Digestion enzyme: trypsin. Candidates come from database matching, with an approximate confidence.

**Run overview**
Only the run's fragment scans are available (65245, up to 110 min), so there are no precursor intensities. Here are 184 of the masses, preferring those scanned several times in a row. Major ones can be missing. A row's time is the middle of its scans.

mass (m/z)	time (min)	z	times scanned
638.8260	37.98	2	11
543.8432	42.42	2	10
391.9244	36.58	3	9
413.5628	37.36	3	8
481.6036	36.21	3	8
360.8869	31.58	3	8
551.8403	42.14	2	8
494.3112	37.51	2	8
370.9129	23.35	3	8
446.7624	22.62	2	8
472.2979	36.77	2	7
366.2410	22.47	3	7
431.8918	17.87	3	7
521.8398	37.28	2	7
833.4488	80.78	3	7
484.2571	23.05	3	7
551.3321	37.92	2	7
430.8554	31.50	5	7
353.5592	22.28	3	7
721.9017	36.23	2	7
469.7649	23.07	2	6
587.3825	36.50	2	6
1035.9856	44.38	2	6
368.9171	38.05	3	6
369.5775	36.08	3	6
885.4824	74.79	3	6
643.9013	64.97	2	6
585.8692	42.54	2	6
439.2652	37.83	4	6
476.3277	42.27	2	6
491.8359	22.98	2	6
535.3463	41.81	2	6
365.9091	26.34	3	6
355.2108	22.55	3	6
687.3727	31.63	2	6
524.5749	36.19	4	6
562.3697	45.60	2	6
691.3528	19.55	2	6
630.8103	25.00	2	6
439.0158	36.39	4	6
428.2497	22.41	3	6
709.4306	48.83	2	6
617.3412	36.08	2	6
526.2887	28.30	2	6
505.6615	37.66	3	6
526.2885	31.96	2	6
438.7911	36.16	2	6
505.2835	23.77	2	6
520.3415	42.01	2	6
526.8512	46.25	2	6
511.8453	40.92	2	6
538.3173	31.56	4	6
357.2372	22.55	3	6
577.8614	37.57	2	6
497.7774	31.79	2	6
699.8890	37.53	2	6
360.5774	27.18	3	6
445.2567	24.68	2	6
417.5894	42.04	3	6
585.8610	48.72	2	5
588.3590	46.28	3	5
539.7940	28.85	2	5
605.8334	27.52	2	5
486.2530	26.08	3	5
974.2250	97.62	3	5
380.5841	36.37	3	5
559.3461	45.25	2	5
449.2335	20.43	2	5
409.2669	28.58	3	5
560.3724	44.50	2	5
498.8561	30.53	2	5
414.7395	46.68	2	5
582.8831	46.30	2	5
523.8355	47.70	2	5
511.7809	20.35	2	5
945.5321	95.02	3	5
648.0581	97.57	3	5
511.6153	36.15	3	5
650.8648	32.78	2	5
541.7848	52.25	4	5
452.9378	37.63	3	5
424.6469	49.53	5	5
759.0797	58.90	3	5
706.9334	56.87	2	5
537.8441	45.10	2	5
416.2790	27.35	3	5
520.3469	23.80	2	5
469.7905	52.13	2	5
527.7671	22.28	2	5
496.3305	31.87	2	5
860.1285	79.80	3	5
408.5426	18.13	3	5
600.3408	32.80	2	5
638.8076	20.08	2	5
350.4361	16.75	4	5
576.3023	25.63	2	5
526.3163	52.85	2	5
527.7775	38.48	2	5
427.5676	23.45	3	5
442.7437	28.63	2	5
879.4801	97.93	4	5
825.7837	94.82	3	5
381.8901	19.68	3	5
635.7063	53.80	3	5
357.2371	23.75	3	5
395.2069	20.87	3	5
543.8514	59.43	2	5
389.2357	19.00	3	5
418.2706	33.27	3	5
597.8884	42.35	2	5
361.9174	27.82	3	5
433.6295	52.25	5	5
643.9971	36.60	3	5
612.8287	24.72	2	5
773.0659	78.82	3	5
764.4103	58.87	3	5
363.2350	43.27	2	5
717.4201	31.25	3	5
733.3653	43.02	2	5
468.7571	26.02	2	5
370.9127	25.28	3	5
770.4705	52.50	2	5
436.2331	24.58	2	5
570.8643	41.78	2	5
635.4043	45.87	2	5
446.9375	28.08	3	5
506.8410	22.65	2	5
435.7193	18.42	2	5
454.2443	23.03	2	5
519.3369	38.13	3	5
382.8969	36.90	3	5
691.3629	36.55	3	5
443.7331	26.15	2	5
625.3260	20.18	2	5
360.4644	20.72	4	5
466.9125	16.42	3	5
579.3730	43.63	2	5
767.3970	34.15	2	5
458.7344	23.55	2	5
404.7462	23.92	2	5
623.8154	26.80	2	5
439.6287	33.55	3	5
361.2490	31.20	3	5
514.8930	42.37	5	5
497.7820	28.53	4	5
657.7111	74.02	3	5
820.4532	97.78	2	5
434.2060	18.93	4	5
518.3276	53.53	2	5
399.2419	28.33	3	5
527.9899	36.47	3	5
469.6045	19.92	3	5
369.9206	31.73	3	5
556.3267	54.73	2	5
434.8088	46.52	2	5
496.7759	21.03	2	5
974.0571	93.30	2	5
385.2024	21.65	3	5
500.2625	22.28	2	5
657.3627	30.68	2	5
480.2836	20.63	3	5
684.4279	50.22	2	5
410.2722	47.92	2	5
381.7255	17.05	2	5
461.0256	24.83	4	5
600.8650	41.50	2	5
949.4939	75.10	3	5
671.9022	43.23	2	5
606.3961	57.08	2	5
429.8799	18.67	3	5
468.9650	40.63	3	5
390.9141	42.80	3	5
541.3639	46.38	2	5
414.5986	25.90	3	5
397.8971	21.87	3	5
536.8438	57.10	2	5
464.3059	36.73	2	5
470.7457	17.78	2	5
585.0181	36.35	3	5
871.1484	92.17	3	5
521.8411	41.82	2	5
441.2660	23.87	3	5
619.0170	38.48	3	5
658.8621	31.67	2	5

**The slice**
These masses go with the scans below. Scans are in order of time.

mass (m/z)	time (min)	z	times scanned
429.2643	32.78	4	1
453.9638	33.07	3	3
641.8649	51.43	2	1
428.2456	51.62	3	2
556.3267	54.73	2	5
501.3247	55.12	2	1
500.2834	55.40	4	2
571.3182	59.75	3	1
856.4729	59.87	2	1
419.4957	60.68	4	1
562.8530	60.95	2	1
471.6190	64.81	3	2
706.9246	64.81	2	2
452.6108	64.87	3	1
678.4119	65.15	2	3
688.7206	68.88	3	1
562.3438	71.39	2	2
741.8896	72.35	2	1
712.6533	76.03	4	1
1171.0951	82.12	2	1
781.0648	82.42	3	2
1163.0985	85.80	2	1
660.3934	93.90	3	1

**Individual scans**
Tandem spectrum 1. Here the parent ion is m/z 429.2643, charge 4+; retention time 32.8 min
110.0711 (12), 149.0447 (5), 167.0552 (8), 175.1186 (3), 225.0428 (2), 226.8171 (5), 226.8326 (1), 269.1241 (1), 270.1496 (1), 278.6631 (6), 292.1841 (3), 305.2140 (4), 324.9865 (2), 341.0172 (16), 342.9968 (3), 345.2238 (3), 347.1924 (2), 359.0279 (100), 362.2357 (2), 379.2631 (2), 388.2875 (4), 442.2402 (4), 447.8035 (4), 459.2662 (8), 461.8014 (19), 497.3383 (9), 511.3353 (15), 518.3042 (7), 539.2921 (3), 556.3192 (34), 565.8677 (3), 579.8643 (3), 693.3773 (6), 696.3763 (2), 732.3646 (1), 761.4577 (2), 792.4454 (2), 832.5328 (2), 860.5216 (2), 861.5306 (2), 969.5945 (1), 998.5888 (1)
Suggested sequence: (tmtpro)-GQK(tmtpro)VHPNGIR (firm)
Assigned peaks: H immonium (110.0711) | y1 (175.1186) | internal-PNG (269.1241) | y5-NH3(2+) (270.1496) | y5(2+) (278.6631) | intact tag (305.2140) | y3 (345.2238) | y6(2+) (347.1924) | b1 (362.2357) | y4-NH3 (442.2402) | y4 (459.2662) | b3(2+) (461.8014) | b4(2+) (511.3353) | y5-NH3 (539.2921) | y5 (556.3192) | b5(2+) (579.8643) | y6 (693.3773) | b9-H2O(2+) (761.4577) | y7 (792.4454)

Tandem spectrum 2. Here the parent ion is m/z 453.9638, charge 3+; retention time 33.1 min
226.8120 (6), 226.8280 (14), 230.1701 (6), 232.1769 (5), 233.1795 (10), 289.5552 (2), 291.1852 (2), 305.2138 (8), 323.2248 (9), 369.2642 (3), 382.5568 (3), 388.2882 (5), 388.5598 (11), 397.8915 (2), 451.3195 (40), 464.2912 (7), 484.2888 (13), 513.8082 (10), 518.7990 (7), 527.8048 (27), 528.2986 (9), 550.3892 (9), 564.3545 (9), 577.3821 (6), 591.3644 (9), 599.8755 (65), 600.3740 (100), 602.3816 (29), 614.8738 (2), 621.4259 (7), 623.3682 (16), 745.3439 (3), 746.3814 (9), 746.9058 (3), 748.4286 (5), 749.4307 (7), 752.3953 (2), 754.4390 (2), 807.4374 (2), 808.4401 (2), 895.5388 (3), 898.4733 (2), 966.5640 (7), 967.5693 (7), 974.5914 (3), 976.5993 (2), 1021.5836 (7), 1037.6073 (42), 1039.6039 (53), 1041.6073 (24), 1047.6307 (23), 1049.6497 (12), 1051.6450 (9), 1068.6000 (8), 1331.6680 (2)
Suggested sequence: not identified

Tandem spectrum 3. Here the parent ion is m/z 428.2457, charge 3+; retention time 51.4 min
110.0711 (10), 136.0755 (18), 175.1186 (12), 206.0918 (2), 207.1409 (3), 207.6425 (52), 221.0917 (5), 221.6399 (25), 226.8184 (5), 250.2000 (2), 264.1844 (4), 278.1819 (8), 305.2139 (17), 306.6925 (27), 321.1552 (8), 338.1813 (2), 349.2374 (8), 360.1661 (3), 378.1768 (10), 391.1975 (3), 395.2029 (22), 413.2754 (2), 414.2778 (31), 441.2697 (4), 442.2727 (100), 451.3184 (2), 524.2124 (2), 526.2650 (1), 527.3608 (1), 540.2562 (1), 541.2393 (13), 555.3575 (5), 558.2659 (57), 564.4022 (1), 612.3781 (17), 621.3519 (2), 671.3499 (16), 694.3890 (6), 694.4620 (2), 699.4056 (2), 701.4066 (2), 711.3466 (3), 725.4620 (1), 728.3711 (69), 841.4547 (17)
Suggested sequence: (tmtpro)-HLGIYGYR (firm)
Assigned peaks: H immonium (110.0711) | Y immonium (136.0755) | y1 (175.1186) | internal-YG (221.0917) | b1(2+) (221.6399) | b2(2+) (278.1819) | intact tag (305.2139) | b3(2+) (306.6925) | y2-NH3 (321.1552) | y2 (338.1813) | y3-NH3 (378.1768) | internal-GIYG (391.1975) | y3 (395.2029) | a1 (414.2778) | b1 (442.2727) | a2 (527.3608) | y4-H2O (540.2562) | y4-NH3 (541.2393) | b2 (555.3575) | y4 (558.2659) | b3 (612.3781) | y5 (671.3499) | y6-NH3 (711.3466) | b4 (725.4620) | y6 (728.3711) | y7 (841.4547)

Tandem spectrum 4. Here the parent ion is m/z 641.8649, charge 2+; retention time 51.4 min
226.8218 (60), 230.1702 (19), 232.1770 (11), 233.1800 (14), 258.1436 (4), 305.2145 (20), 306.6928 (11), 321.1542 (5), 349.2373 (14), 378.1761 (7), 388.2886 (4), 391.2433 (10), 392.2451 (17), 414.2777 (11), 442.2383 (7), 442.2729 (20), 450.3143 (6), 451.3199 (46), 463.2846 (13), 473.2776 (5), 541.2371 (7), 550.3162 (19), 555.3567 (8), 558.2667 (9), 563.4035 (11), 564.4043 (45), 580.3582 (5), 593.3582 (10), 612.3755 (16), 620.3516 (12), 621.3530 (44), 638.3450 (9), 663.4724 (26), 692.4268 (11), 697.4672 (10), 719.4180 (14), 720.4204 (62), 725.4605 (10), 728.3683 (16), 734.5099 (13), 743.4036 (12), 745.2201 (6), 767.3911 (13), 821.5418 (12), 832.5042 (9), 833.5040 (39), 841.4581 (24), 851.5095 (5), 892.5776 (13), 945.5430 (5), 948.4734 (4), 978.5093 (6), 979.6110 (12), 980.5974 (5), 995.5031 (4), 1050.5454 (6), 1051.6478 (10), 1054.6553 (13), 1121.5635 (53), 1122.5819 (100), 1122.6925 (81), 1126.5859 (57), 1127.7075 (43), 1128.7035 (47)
The same neutral mass as scan 3, in a different charge state and at about the same time. The peaks in common include that scan's b1, b2, b3, b4, y4, y6 and y7.
Suggested sequence: (tmtpro)-HLGIYGYR (good)
Assigned peaks: intact tag (305.2145) | y2-NH3 (321.1542) | y3-NH3 (378.1761) | a1 (414.2777) | b1 (442.2729) | b6(2+) (473.2776) | y4-NH3 (541.2371) | b2 (555.3567) | y4 (558.2667) | b3 (612.3755) | a4 (697.4672) | b4 (725.4605) | y6 (728.3683) | y7 (841.4581) | b6 (945.5430)
Another precursor seems to contribute: (tmtpro)-SASAVLK(tmtpro), 2+, precursor 642.41. Ions: y1 (451.3199) | b2 (463.2846) | b3 (550.3162) | y2 (564.4043) | b4 (621.3530) | y3 (663.4724) | b5 (720.4204) | y4 (734.5099) | y5 (821.5418) | b6 (833.5040) | y6 (892.5776)

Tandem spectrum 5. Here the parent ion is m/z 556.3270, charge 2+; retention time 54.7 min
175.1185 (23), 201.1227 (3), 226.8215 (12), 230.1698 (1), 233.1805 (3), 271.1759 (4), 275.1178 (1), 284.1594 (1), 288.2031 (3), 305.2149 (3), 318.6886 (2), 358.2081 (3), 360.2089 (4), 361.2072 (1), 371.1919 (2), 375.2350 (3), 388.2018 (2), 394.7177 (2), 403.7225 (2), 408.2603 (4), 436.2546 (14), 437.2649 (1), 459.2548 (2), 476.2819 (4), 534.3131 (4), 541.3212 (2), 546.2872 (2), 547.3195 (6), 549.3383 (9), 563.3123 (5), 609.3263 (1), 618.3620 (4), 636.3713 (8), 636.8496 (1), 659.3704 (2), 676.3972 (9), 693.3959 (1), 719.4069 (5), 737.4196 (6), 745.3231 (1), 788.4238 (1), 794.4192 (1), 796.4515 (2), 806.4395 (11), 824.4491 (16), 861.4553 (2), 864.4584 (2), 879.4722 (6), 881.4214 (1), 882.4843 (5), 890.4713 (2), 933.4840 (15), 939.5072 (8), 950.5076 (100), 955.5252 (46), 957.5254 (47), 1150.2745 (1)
Suggested sequence: (tmtpro)-MISTSLR (firm)
Assigned peaks: y1 (175.1185) | y2-NH3 (271.1759) | y2 (288.2031) | intact tag (305.2149) | y3-NH3 (358.2081) | y3 (375.2350) | a1 (408.2603) | b1 (436.2546) | y4-NH3 (459.2548) | y4 (476.2819) | y5-NH3 (546.2872) | precursor-H2O(2+) (547.3195) | b2 (549.3383) | y5 (563.3123) | b3-H2O (618.3620) | b3 (636.3713) | y6-NH3 (659.3704) | y6 (676.3972) | b4-H2O (719.4069) | b4 (737.4196) | a5 (796.4515) | b5-H2O (806.4395) | b5 (824.4491)

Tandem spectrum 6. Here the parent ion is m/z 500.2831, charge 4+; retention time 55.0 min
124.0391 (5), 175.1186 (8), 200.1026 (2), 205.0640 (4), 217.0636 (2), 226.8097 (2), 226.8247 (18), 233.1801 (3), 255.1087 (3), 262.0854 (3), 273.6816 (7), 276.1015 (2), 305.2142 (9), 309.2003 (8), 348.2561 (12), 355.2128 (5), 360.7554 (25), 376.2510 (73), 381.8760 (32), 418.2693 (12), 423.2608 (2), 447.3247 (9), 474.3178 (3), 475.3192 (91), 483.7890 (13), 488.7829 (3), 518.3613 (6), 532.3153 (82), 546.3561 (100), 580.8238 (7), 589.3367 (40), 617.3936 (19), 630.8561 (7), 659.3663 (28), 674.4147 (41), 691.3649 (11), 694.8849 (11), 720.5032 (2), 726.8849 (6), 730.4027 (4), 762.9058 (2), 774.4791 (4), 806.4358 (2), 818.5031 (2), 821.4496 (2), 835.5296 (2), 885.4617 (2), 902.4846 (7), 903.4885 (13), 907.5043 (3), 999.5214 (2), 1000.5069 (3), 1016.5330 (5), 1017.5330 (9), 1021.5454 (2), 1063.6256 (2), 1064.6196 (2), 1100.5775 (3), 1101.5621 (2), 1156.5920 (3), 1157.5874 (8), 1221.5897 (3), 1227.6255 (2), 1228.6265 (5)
Suggested sequence: (tmtpro)-AVAAGM(ox)NPMDLK(tmtpro)R (firm)
Assigned peaks: y1 (175.1186) | internal-AAG (200.1026) | internal-GM(ox) (205.0640) | internal-M(ox)N (262.0854) | internal-AGM(ox) (276.1015) | intact tag (305.2142) | a1 (348.2561) | y6(3+) (355.2128) | y3(2+) (360.7554) | b1 (376.2510) | y4(2+) (418.2693) | a2 (447.3247) | b2 (475.3192) | y5(2+) (483.7890) | a3 (518.3613) | y6(2+) (532.3153) | b3 (546.3561) | y7-NH3(2+) (580.8238) | y7(2+) (589.3367) | b4 (617.3936) | y9-CH4SO(2+) (659.3663) | b5 (674.4147) | y9(2+) (691.3649) | y10-CH4SO(2+) (694.8849) | y3 (720.5032) | y10(2+) (726.8849) | y4-NH3 (818.5031) | b6 (821.4496) | y4 (835.5296) | b12-H2O(2+) (903.4885) | y6 (1063.6256) | y6 13C (1064.6196)

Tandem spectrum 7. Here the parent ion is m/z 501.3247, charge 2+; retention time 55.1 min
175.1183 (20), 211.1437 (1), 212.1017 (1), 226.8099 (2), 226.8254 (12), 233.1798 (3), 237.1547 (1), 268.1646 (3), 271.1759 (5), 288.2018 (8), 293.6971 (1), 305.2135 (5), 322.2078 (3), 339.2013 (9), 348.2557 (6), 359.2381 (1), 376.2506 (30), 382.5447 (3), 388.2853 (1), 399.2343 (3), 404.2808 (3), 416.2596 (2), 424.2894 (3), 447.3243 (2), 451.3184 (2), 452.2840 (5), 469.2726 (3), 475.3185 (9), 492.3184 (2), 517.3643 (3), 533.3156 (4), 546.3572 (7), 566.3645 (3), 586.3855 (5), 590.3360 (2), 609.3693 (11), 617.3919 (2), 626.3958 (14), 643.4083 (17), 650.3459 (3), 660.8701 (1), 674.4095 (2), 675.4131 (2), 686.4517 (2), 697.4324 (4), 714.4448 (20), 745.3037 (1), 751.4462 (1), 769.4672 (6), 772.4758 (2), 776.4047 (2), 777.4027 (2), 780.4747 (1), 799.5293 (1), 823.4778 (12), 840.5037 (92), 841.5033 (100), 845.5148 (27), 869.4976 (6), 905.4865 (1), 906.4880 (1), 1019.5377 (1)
Suggested sequence: (tmtpro)-APLGALR (fair)
Assigned peaks: y1 (175.1183) | internal-PLG (268.1646) | y2-NH3 (271.1759) | y2 (288.2018) | intact tag (305.2135) | internal-PLGA (339.2013) | a1 (348.2557) | y3 (359.2381) | b1 (376.2506) | y4-NH3 (399.2343) | y4 (416.2596) | internal-PLGAL (452.2840) | precursor-H2O(2+) (492.3184) | b3 (586.3855) | y6-NH3 (609.3693) | y6 (626.3958) | b4 (643.4083) | a5 (686.4517) | b5 (714.4448)

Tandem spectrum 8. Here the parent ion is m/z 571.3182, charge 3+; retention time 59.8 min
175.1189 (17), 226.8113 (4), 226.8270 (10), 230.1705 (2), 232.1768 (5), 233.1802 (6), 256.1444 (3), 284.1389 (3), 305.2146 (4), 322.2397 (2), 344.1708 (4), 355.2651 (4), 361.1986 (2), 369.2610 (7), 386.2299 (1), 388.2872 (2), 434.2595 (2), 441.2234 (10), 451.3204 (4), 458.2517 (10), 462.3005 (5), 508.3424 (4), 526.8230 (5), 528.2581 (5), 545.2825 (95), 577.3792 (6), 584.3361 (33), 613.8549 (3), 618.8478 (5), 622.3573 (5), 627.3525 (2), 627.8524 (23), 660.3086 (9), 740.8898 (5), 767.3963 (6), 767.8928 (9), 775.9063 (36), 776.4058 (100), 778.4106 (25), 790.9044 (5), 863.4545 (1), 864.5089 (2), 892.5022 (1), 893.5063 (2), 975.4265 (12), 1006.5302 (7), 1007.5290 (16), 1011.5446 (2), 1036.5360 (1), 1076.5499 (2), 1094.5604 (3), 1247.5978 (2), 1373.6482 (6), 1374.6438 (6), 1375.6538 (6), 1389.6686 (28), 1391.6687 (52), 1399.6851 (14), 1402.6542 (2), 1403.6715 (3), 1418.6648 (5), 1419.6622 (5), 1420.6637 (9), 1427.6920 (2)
Suggested sequence: (tmtpro)-K(tmtpro)WEDSPWR (firm)
Assigned peaks: y1 (175.1189) | intact tag (305.2146) | y2-NH3 (344.1708) | y2 (361.1986) | b1(2+) (369.2610) | y3-NH3 (441.2234) | y3 (458.2517) | b2(2+) (462.3005) | b3(2+) (526.8230) | y4-NH3 (528.2581) | y4 (545.2825) | b4(2+) (584.3361) | b5-H2O(2+) (618.8478) | b5(2+) (627.8524) | y5 (660.3086) | y7 (975.4265)

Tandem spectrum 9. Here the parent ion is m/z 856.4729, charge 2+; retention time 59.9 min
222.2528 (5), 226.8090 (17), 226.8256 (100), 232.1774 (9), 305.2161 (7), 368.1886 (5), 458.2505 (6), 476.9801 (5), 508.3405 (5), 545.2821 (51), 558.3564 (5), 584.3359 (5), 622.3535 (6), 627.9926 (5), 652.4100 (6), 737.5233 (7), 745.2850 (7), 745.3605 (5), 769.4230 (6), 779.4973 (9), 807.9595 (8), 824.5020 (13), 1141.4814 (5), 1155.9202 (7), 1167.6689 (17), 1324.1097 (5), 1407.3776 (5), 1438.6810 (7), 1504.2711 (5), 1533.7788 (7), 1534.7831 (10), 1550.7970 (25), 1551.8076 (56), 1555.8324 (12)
Same neutral mass as scan 8, in a different charge state and at about the same time. The peaks in common include scan 8's b4(2+), y3 and y4.
Suggested sequence: (tmtpro)-K(tmtpro)WEDSPWR (good)
Assigned peaks: intact tag (305.2161) | y3 (458.2505) | y4 (545.2821) | b4(2+) (584.3359) | b1 (737.5233) | b7(2+) (769.4230) | b4 (1167.6689)

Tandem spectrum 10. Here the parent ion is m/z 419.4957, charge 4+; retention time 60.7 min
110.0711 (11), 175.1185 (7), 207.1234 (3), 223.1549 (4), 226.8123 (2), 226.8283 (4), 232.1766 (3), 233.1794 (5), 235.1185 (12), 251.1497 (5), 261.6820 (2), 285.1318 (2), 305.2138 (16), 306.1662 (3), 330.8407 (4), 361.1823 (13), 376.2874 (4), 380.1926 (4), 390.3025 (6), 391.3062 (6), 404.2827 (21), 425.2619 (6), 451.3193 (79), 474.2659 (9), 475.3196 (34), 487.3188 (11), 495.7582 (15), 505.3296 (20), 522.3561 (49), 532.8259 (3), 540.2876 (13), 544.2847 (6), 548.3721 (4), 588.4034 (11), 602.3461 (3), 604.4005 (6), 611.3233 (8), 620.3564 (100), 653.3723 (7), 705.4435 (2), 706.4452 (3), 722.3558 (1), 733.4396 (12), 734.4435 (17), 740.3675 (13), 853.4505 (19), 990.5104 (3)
Suggested sequence: (tmtpro)-VALPHLEHLGER (firm)
Assigned peaks: H immonium (110.0711) | y1 (175.1185) | intact tag (305.2138) | y5(2+) (306.1662) | y8(3+) (330.8407) | y3 (361.1823) | a1 (376.2874) | internal-HLE (380.1926) | b1 (404.2827) | y4 (474.2659) | b2 (475.3196) | y8(2+) (495.7582) | b7(2+) (532.8259) | y9(2+) (544.2847) | b3 (588.4034) | y5 (611.3233) | y6-H2O (722.3558) | y6 (740.3675) | y7 (853.4505) | y8 (990.5104)

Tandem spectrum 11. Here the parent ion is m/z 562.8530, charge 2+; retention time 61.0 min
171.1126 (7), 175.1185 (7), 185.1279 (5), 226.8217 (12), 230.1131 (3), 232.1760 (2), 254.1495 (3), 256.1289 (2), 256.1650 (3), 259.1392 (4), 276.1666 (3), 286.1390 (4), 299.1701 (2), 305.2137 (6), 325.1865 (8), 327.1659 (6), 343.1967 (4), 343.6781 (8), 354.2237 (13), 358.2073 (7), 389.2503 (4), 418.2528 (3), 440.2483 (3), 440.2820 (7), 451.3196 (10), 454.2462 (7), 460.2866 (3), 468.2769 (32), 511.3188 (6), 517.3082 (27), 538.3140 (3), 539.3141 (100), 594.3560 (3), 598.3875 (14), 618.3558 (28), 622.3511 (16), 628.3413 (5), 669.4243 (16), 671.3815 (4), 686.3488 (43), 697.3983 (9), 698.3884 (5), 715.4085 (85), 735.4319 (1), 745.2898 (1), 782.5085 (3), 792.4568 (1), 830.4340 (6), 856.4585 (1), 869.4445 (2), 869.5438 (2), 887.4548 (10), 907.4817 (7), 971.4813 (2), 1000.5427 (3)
Suggested sequence: LAASIAFK(tmtpro) (good)
Assigned peaks: b2 (185.1279) | b3 (256.1650) | intact tag (305.2137) | b4-H2O (325.1865) | b4 (343.1967) | y1 (451.3196) | y2 (598.3875) | y3 (669.4243) | y4 (782.5085) | y5 (869.5438)

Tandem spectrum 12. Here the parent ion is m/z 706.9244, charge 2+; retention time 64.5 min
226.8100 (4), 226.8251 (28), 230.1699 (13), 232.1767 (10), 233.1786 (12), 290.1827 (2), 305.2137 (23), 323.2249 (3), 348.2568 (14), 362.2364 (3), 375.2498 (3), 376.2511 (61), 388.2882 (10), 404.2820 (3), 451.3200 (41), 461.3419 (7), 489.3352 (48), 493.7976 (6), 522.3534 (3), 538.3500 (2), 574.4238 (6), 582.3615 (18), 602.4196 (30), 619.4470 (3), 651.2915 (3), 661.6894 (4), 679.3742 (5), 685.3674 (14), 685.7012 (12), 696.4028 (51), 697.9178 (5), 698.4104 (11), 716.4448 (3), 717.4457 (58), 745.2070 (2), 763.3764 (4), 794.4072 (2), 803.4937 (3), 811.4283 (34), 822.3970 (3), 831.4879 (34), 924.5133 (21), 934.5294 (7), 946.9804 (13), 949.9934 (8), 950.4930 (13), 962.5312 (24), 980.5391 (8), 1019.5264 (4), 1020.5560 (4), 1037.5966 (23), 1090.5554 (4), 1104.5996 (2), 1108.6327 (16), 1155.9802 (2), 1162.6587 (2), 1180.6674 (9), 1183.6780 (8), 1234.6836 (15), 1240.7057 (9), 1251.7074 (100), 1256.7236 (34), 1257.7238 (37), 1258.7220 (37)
Suggested sequence: (tmtpro)-ALIDNMK(tmtpro) (firm)
Assigned peaks: intact tag (305.2137) | a1 (348.2568) | b1 (376.2511) | y1 (451.3200) | a2 (461.3419) | b2 (489.3352) | a3 (574.4238) | y2 (582.3615) | b3 (602.4196) | y3-NH3 (679.3742) | y3 (696.4028) | precursor-H2O(2+) (697.9178) | precursor-NH3(2+) (698.4104) | b4 (717.4457) | y4-NH3 (794.4072) | a5 (803.4937) | y4 (811.4283) | b5 (831.4879) | y5 (924.5133) | a6 (934.5294) | b6 (962.5312) | y6 (1037.5966)

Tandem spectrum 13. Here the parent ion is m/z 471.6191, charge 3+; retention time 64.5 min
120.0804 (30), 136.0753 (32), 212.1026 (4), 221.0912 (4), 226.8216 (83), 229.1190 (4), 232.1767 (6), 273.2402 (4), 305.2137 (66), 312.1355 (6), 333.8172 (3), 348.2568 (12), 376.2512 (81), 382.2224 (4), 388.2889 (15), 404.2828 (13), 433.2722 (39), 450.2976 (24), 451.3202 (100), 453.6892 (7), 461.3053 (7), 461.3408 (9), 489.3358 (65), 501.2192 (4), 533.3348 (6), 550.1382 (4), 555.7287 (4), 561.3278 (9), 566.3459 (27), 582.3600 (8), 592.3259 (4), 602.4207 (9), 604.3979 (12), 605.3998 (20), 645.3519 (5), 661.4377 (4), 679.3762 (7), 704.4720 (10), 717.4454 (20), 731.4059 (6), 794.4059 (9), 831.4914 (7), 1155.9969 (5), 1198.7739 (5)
The same neutral mass as scan 12, in a different charge state and at about the same time. The peaks in common include that scan's b1, b2, b3, b4, b5, y1 and y2.
Suggested sequence: (tmtpro)-ALIDNMK(tmtpro) (firm)
Assigned peaks: internal-ID (229.1190) | intact tag (305.2137) | a1 (348.2568) | b1 (376.2512) | y1 (451.3202) | a2 (461.3408) | b2 (489.3358) | y2 (582.3600) | b3 (602.4207) | y3-NH3 (679.3762) | b4 (717.4454) | y4-NH3 (794.4059) | b5 (831.4914)

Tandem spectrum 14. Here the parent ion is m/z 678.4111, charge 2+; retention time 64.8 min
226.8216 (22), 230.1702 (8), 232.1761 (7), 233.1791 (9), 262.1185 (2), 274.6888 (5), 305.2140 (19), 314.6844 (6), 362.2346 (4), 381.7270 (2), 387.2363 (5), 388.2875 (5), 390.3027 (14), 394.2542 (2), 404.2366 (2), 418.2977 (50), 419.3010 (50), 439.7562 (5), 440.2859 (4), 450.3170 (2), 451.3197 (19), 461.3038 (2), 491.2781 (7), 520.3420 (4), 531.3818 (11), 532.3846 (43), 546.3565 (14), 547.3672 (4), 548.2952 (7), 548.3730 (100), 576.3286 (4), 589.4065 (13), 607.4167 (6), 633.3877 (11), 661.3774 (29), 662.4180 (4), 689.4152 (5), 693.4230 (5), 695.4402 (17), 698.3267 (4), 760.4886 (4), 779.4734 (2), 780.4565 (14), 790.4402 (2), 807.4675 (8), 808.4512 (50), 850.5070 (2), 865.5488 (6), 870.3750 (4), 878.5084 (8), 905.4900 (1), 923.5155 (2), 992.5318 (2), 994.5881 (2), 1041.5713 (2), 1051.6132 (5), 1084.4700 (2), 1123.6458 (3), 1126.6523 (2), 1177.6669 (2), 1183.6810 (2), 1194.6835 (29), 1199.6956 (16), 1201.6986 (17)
Suggested sequence: (tmtpro)-GEGLFPK(tmtpro) (firm)
Assigned peaks: intact tag (305.2140) | b1 (362.2346) | y1 (451.3197) | b2 (491.2781) | b3 (548.2952) | y2 (548.3730) | a4 (633.3877) | b4 (661.3774) | y3 (695.4402) | a5 (780.4565) | b5-H2O (790.4402) | b5 (808.4512) | y5 (865.5488) | y6 (994.5881)

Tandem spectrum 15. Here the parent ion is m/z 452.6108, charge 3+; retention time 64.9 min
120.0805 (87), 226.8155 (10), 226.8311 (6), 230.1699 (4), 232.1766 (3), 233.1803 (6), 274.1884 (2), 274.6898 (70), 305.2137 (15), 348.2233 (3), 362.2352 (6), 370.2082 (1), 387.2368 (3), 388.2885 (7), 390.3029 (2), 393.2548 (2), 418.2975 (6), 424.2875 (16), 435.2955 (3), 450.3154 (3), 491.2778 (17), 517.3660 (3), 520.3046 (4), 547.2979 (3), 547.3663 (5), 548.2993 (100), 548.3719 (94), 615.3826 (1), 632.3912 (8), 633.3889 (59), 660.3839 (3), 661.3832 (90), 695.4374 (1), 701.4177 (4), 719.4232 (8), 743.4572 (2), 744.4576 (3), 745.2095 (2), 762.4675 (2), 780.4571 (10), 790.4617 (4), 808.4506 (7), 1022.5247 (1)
The same neutral mass as scan 14, in a different charge state and at about the same time. The peaks in common include that scan's b1, b2, b3, b4, b5, y2 and y3.
Suggested sequence: (tmtpro)-GEGLFPK(tmtpro) (firm)
Assigned peaks: F immonium (120.0805) | y2(2+) (274.6898) | intact tag (305.2137) | y3(2+) (348.2233) | b1 (362.2352) | b2 (491.2778) | a3 (520.3046) | b3 (548.2993) | y2 (548.3719) | a4 (633.3889) | b4 (661.3832) | y3 (695.4374) | a5 (780.4571) | b5 (808.4506)

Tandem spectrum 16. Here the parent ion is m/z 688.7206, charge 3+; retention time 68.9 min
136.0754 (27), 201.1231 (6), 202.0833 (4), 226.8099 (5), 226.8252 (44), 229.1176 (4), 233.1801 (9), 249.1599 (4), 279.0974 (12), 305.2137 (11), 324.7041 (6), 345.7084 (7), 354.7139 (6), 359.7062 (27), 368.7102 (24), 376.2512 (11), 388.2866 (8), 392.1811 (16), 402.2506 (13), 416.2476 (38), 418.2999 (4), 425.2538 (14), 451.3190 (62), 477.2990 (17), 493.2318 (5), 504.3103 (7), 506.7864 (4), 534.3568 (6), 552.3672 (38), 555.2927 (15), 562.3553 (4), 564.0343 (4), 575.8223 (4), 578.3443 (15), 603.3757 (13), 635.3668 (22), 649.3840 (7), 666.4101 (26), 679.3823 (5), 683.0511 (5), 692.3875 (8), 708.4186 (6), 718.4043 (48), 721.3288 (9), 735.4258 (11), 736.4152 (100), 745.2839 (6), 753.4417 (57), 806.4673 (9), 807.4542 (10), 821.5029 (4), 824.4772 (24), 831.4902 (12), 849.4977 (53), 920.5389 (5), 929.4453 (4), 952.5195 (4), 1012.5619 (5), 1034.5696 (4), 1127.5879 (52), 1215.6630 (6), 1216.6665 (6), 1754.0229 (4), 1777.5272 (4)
Suggested sequence: (tmtpro)-ATTGTLYDLASNTK(tmtpro) (firm)
Assigned peaks: Y immonium (136.0754) | internal-DL-CO (201.1231) | internal-SN (202.0833) | internal-DL (229.1176) | internal-YD (279.0974) | intact tag (305.2137) | y3-H2O(2+) (324.7041) | y4-NH3(2+) (368.7102) | b1 (376.2512) | internal-LYD (392.1811) | y1 (451.3190) | b2 (477.2990) | internal-TLYD (493.2318) | y2-H2O (534.3568) | y2 (552.3672) | b3 (578.3443) | b4 (635.3668) | y3-NH3 (649.3840) | y3 (666.4101) | a5 (708.4186) | b5-H2O (718.4043) | y4-H2O (735.4258) | b5 (736.4152) | y4 (753.4417) | y5-H2O (806.4673) | y5-NH3 (807.4542) | a6 (821.5029) | y5 (824.4772) | b6-H2O (831.4902) | b6 (849.4977) | y6-NH3 (920.5389) | b7 (1012.5619) | y7-H2O (1034.5696) | b8 (1127.5879) | y8 (1215.6630) | y8 13C (1216.6665)

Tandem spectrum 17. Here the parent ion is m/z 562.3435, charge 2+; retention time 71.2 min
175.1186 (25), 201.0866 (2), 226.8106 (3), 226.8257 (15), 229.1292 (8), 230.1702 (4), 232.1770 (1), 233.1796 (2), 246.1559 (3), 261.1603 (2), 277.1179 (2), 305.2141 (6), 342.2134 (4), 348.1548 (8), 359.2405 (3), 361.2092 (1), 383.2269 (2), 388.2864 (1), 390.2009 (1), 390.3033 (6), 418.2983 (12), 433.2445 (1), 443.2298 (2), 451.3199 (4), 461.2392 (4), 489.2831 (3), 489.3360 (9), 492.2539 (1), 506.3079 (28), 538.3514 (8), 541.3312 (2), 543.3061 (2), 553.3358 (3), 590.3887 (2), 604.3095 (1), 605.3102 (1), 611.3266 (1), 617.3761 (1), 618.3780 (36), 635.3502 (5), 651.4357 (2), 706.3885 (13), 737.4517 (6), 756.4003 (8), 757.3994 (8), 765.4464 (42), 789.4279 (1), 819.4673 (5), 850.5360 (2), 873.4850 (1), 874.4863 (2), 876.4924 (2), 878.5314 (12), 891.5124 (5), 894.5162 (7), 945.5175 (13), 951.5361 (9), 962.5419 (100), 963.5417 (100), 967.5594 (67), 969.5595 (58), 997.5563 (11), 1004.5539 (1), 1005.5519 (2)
Suggested sequence: (tmtpro)-IAEFIAR (firm)
Assigned peaks: y1 (175.1186) | y2-NH3 (229.1292) | y2 (246.1559) | intact tag (305.2141) | y3-NH3 (342.2134) | internal-AEF (348.1548) | y3 (359.2405) | internal-EFI (390.2009) | a1 (390.3033) | b1 (418.2983) | internal-AEFI (461.2392) | y4-NH3 (489.2831) | b2 (489.3360) | y4 (506.3079) | precursor-H2O(2+) (553.3358) | a3 (590.3887) | b3 (618.3780) | y5 (635.3502) | y6 (706.3885) | a4 (737.4517) | b4 (765.4464) | a5 (850.5360) | b5 (878.5314)

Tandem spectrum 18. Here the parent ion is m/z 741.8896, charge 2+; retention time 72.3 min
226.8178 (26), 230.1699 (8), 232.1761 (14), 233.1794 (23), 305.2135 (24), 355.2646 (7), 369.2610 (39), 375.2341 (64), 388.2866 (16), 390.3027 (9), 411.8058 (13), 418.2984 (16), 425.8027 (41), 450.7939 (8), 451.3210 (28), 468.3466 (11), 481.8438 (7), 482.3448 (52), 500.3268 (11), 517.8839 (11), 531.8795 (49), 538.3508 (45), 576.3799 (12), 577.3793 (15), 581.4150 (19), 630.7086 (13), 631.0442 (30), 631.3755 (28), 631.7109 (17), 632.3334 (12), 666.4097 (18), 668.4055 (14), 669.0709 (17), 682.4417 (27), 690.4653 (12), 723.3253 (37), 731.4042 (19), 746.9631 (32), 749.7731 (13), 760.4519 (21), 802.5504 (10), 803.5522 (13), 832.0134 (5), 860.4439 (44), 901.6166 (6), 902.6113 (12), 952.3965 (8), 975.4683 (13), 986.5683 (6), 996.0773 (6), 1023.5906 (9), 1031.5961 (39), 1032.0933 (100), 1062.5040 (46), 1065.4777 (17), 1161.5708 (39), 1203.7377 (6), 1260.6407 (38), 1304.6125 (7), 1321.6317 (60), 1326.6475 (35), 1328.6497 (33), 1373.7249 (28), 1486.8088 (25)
Suggested sequence: (tmtpro)-ILNDMSQMAR (good)
Assigned peaks: intact tag (305.2135) | a1 (390.3027) | b1 (418.2984) | y6 (723.3253) | b4 (760.4519) | y8 (952.3965) | y9 (1065.4777)

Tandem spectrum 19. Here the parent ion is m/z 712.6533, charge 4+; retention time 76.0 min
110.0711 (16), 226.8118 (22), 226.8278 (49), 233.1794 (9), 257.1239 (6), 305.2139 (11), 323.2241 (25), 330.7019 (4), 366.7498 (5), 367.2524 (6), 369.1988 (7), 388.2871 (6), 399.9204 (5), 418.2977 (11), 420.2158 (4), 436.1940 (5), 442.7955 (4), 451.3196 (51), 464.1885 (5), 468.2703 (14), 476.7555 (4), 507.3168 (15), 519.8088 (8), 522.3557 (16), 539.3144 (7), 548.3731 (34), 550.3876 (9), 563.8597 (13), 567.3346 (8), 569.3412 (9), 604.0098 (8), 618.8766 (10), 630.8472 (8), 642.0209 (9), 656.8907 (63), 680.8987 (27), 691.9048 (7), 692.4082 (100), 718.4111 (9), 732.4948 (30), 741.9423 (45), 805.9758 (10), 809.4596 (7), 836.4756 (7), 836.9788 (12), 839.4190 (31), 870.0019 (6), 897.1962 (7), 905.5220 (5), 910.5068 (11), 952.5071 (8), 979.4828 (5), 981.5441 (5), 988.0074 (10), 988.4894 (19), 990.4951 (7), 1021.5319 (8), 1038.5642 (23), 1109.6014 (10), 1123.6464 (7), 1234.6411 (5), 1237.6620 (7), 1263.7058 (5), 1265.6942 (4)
Suggested sequence: (tmtpro)-K(tmtpro)FEIADAVQQAGATELVVHGR (firm)
Assigned peaks: H immonium (110.0711) | internal-QQ (257.1239) | intact tag (305.2139) | y3 (369.1988) | b2(2+) (442.7955) | y4 (468.2703) | b3(2+) (507.3168) | b4(2+) (563.8597) | y5 (567.3346) | b6(2+) (656.8907) | b7(2+) (692.4082) | b8(2+) (741.9423) | b9(2+) (805.9758) | y7 (809.4596) | b10(2+) (870.0019) | b11(2+) (905.5220) | y8 (910.5068) | y9 (981.5441) | y10-NH3 (1021.5319) | y10 (1038.5642) | y11 (1109.6014) | y12 (1237.6620)

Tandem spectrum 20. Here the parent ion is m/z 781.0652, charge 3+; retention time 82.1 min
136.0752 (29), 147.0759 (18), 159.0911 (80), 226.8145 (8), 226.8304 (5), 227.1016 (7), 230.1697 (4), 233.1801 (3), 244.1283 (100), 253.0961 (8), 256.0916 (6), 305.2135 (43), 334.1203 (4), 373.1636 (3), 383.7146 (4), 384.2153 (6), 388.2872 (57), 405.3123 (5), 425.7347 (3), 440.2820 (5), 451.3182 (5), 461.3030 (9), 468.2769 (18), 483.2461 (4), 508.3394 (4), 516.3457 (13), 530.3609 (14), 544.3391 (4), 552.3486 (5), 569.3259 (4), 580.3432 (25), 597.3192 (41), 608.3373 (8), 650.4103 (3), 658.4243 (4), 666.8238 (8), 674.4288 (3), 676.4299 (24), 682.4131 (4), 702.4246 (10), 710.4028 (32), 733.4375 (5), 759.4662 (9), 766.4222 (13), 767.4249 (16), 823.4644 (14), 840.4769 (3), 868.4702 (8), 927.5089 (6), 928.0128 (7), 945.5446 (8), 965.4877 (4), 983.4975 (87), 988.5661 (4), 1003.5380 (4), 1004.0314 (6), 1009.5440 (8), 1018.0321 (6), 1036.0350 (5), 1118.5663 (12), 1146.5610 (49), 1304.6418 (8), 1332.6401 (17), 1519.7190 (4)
Suggested sequence: (tmtpro)-YEIGTDYWWM(ox)K(tmtpro)PQ (firm)
Assigned peaks: Y immonium (136.0752) | y1 (147.0759) | W immonium (159.0911) | y2-NH3 (227.1016) | y2 (244.1283) | intact tag (305.2135) | internal-WM(ox) (334.1203) | internal-WW (373.1636) | a1 (440.2820) | b1 (468.2769) | internal-K(tmtpro)P (530.3609) | internal-M(ox)K(tmtpro)-CO (552.3486) | a2 (569.3259) | internal-M(ox)K(tmtpro) (580.3432) | b2 (597.3192) | y3 (676.4299) | a3 (682.4131) | b3 (710.4028) | y4-CH4SO (759.4662) | internal-WM(ox)K(tmtpro) (766.4222) | b4 (767.4249) | y4 (823.4644) | a5 (840.4769) | b5 (868.4702) | y5-CH4SO (945.5446) | b6-H2O (965.4877) | b6 (983.4975) | y5 (1009.5440) | a7 (1118.5663) | b7 (1146.5610) | a8 (1304.6418) | b8 (1332.6401)

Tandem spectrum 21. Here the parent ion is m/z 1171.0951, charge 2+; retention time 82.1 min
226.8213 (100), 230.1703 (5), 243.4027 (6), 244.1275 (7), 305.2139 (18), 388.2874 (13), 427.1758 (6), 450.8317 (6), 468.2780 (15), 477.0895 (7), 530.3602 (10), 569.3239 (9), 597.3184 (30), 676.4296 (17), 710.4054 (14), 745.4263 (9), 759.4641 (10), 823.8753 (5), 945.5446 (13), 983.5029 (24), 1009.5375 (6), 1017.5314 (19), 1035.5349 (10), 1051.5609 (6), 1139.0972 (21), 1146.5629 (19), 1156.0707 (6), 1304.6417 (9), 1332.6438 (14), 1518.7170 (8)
Same neutral mass as scan 20, at another charge and at about the same time. Shared peaks include scan 20's b2, b3, b6, b7, b8, y2, y3 and y5.
Suggested sequence: (tmtpro)-YEIGTDYWWM(ox)K(tmtpro)PQ (firm)
Assigned peaks: y2 (244.1275) | intact tag (305.2139) | b1 (468.2780) | a2 (569.3239) | b2 (597.3184) | y3 (676.4296) | b3 (710.4054) | y4-CH4SO (759.4641) | y5-CH4SO (945.5446) | b6 (983.5029) | y5 (1009.5375) | precursor-CH4SO(2+) (1139.0972) | b7 (1146.5629) | a8 (1304.6417) | b8 (1332.6438) | b9 (1518.7170)

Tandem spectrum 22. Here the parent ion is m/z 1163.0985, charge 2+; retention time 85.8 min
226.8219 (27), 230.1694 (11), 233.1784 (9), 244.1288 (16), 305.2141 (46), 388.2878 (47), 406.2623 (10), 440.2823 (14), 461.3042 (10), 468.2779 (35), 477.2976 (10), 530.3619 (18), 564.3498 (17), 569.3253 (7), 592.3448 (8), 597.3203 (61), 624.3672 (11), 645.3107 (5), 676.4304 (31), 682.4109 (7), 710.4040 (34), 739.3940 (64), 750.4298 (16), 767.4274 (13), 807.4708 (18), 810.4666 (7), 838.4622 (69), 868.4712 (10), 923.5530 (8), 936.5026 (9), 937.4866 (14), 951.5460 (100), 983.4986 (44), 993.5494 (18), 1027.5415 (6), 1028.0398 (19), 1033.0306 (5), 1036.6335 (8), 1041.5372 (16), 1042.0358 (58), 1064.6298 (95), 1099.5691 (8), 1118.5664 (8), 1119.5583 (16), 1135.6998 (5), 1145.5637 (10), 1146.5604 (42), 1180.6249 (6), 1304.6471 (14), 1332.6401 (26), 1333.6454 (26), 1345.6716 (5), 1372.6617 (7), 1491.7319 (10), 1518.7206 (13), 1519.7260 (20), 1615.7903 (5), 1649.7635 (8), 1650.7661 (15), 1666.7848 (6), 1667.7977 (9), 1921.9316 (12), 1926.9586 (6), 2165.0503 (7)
Against scan 20, the neutral mass is about 15.99 Da lighter. The peaks in common include that scan's b3, b4, b5, b6, b7, b8, y2 and y3. Moved by the same mass: scan 20's y4 to 807.4708, y5 to 993.5494.
Suggested sequence: (tmtpro)-YEIGTDYWWMK(tmtpro)PQ (firm)
Assigned peaks: y2 (244.1288) | intact tag (305.2141) | a1 (440.2823) | b1 (468.2779) | a2 (569.3253) | b2 (597.3203) | y3 (676.4304) | a3 (682.4109) | b3 (710.4040) | internal-WMK(tmtpro) (750.4298) | b4 (767.4274) | y4 (807.4708) | b5 (868.4712) | internal-WWMK(tmtpro) (936.5026) | b6 (983.4986) | y5 (993.5494) | b11-NH3(2+) (1033.0306) | b11(2+) (1041.5372) | a7 (1118.5664) | b7 (1146.5604) | a8 (1304.6471) | b8 (1332.6401) | b8 13C (1333.6454) | b9 (1518.7206) | b9 13C (1519.7260) | y10 (1615.7903) | b10 (1649.7635) | b10 13C (1650.7661)

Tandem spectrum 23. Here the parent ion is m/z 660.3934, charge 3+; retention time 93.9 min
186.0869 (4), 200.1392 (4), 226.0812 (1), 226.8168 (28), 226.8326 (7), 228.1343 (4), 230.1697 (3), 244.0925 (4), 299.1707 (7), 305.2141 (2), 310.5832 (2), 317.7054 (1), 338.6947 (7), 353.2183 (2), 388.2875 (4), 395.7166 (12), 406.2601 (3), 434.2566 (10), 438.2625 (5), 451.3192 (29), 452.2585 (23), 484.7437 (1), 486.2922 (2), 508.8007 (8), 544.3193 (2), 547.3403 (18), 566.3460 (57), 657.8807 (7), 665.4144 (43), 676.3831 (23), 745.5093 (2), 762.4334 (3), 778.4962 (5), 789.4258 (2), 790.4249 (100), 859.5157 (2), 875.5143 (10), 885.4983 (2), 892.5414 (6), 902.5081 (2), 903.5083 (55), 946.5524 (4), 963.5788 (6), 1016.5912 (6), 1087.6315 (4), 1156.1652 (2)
Suggested sequence: (tmtpro)-EIENIIANLVDK(tmtpro) (firm)
Assigned peaks: internal-AN (186.0869) | internal-NI-CO (200.1392) | internal-EN-H2O (226.0812) | internal-NI (228.1343) | internal-EN (244.0925) | internal-IAN (299.1707) | intact tag (305.2141) | a1 (406.2601) | b1 (434.2566) | y5-NH3(2+) (438.2625) | y1 (451.3192) | b2 (547.3403) | y2 (566.3460) | y3 (665.4144) | b3 (676.3831) | a4 (762.4334) | y4 (778.4962) | b4 (790.4249) | y5-NH3 (875.5143) | b5-H2O (885.4983) | y5 (892.5414) | b5 (903.5083) | y6-NH3 (946.5524) | y6 (963.5788) | b6 (1016.5912) | b7 (1087.6315)

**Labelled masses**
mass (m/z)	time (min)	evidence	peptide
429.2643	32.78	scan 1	(tmtpro)-GQK(tmtpro)VHPNGIR
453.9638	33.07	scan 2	not assigned
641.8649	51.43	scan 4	(tmtpro)-HLGIYGYR
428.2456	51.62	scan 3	(tmtpro)-HLGIYGYR
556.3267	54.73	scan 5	(tmtpro)-MISTSLR
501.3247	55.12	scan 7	(tmtpro)-APLGALR (uncertain)
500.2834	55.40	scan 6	(tmtpro)-AVAAGM(ox)NPMDLK(tmtpro)R
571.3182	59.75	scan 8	(tmtpro)-K(tmtpro)WEDSPWR
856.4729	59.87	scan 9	(tmtpro)-K(tmtpro)WEDSPWR
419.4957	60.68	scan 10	(tmtpro)-VALPHLEHLGER
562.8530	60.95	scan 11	LAASIAFK(tmtpro)
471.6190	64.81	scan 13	(tmtpro)-ALIDNMK(tmtpro)
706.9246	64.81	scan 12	(tmtpro)-ALIDNMK(tmtpro)
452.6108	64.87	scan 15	(tmtpro)-GEGLFPK(tmtpro)
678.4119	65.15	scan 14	(tmtpro)-GEGLFPK(tmtpro)
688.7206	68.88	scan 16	(tmtpro)-ATTGTLYDLASNTK(tmtpro)
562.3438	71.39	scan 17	(tmtpro)-IAEFIAR
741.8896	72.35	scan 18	(tmtpro)-ILNDMSQMAR
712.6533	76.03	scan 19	(tmtpro)-K(tmtpro)FEIADAVQQAGATELVVHGR
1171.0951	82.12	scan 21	(tmtpro)-YEIGTDYWWM(ox)K(tmtpro)PQ
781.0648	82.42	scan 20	(tmtpro)-YEIGTDYWWM(ox)K(tmtpro)PQ
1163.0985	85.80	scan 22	(tmtpro)-YEIGTDYWWMK(tmtpro)PQ
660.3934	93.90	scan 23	(tmtpro)-EIENIIANLVDK(tmtpro)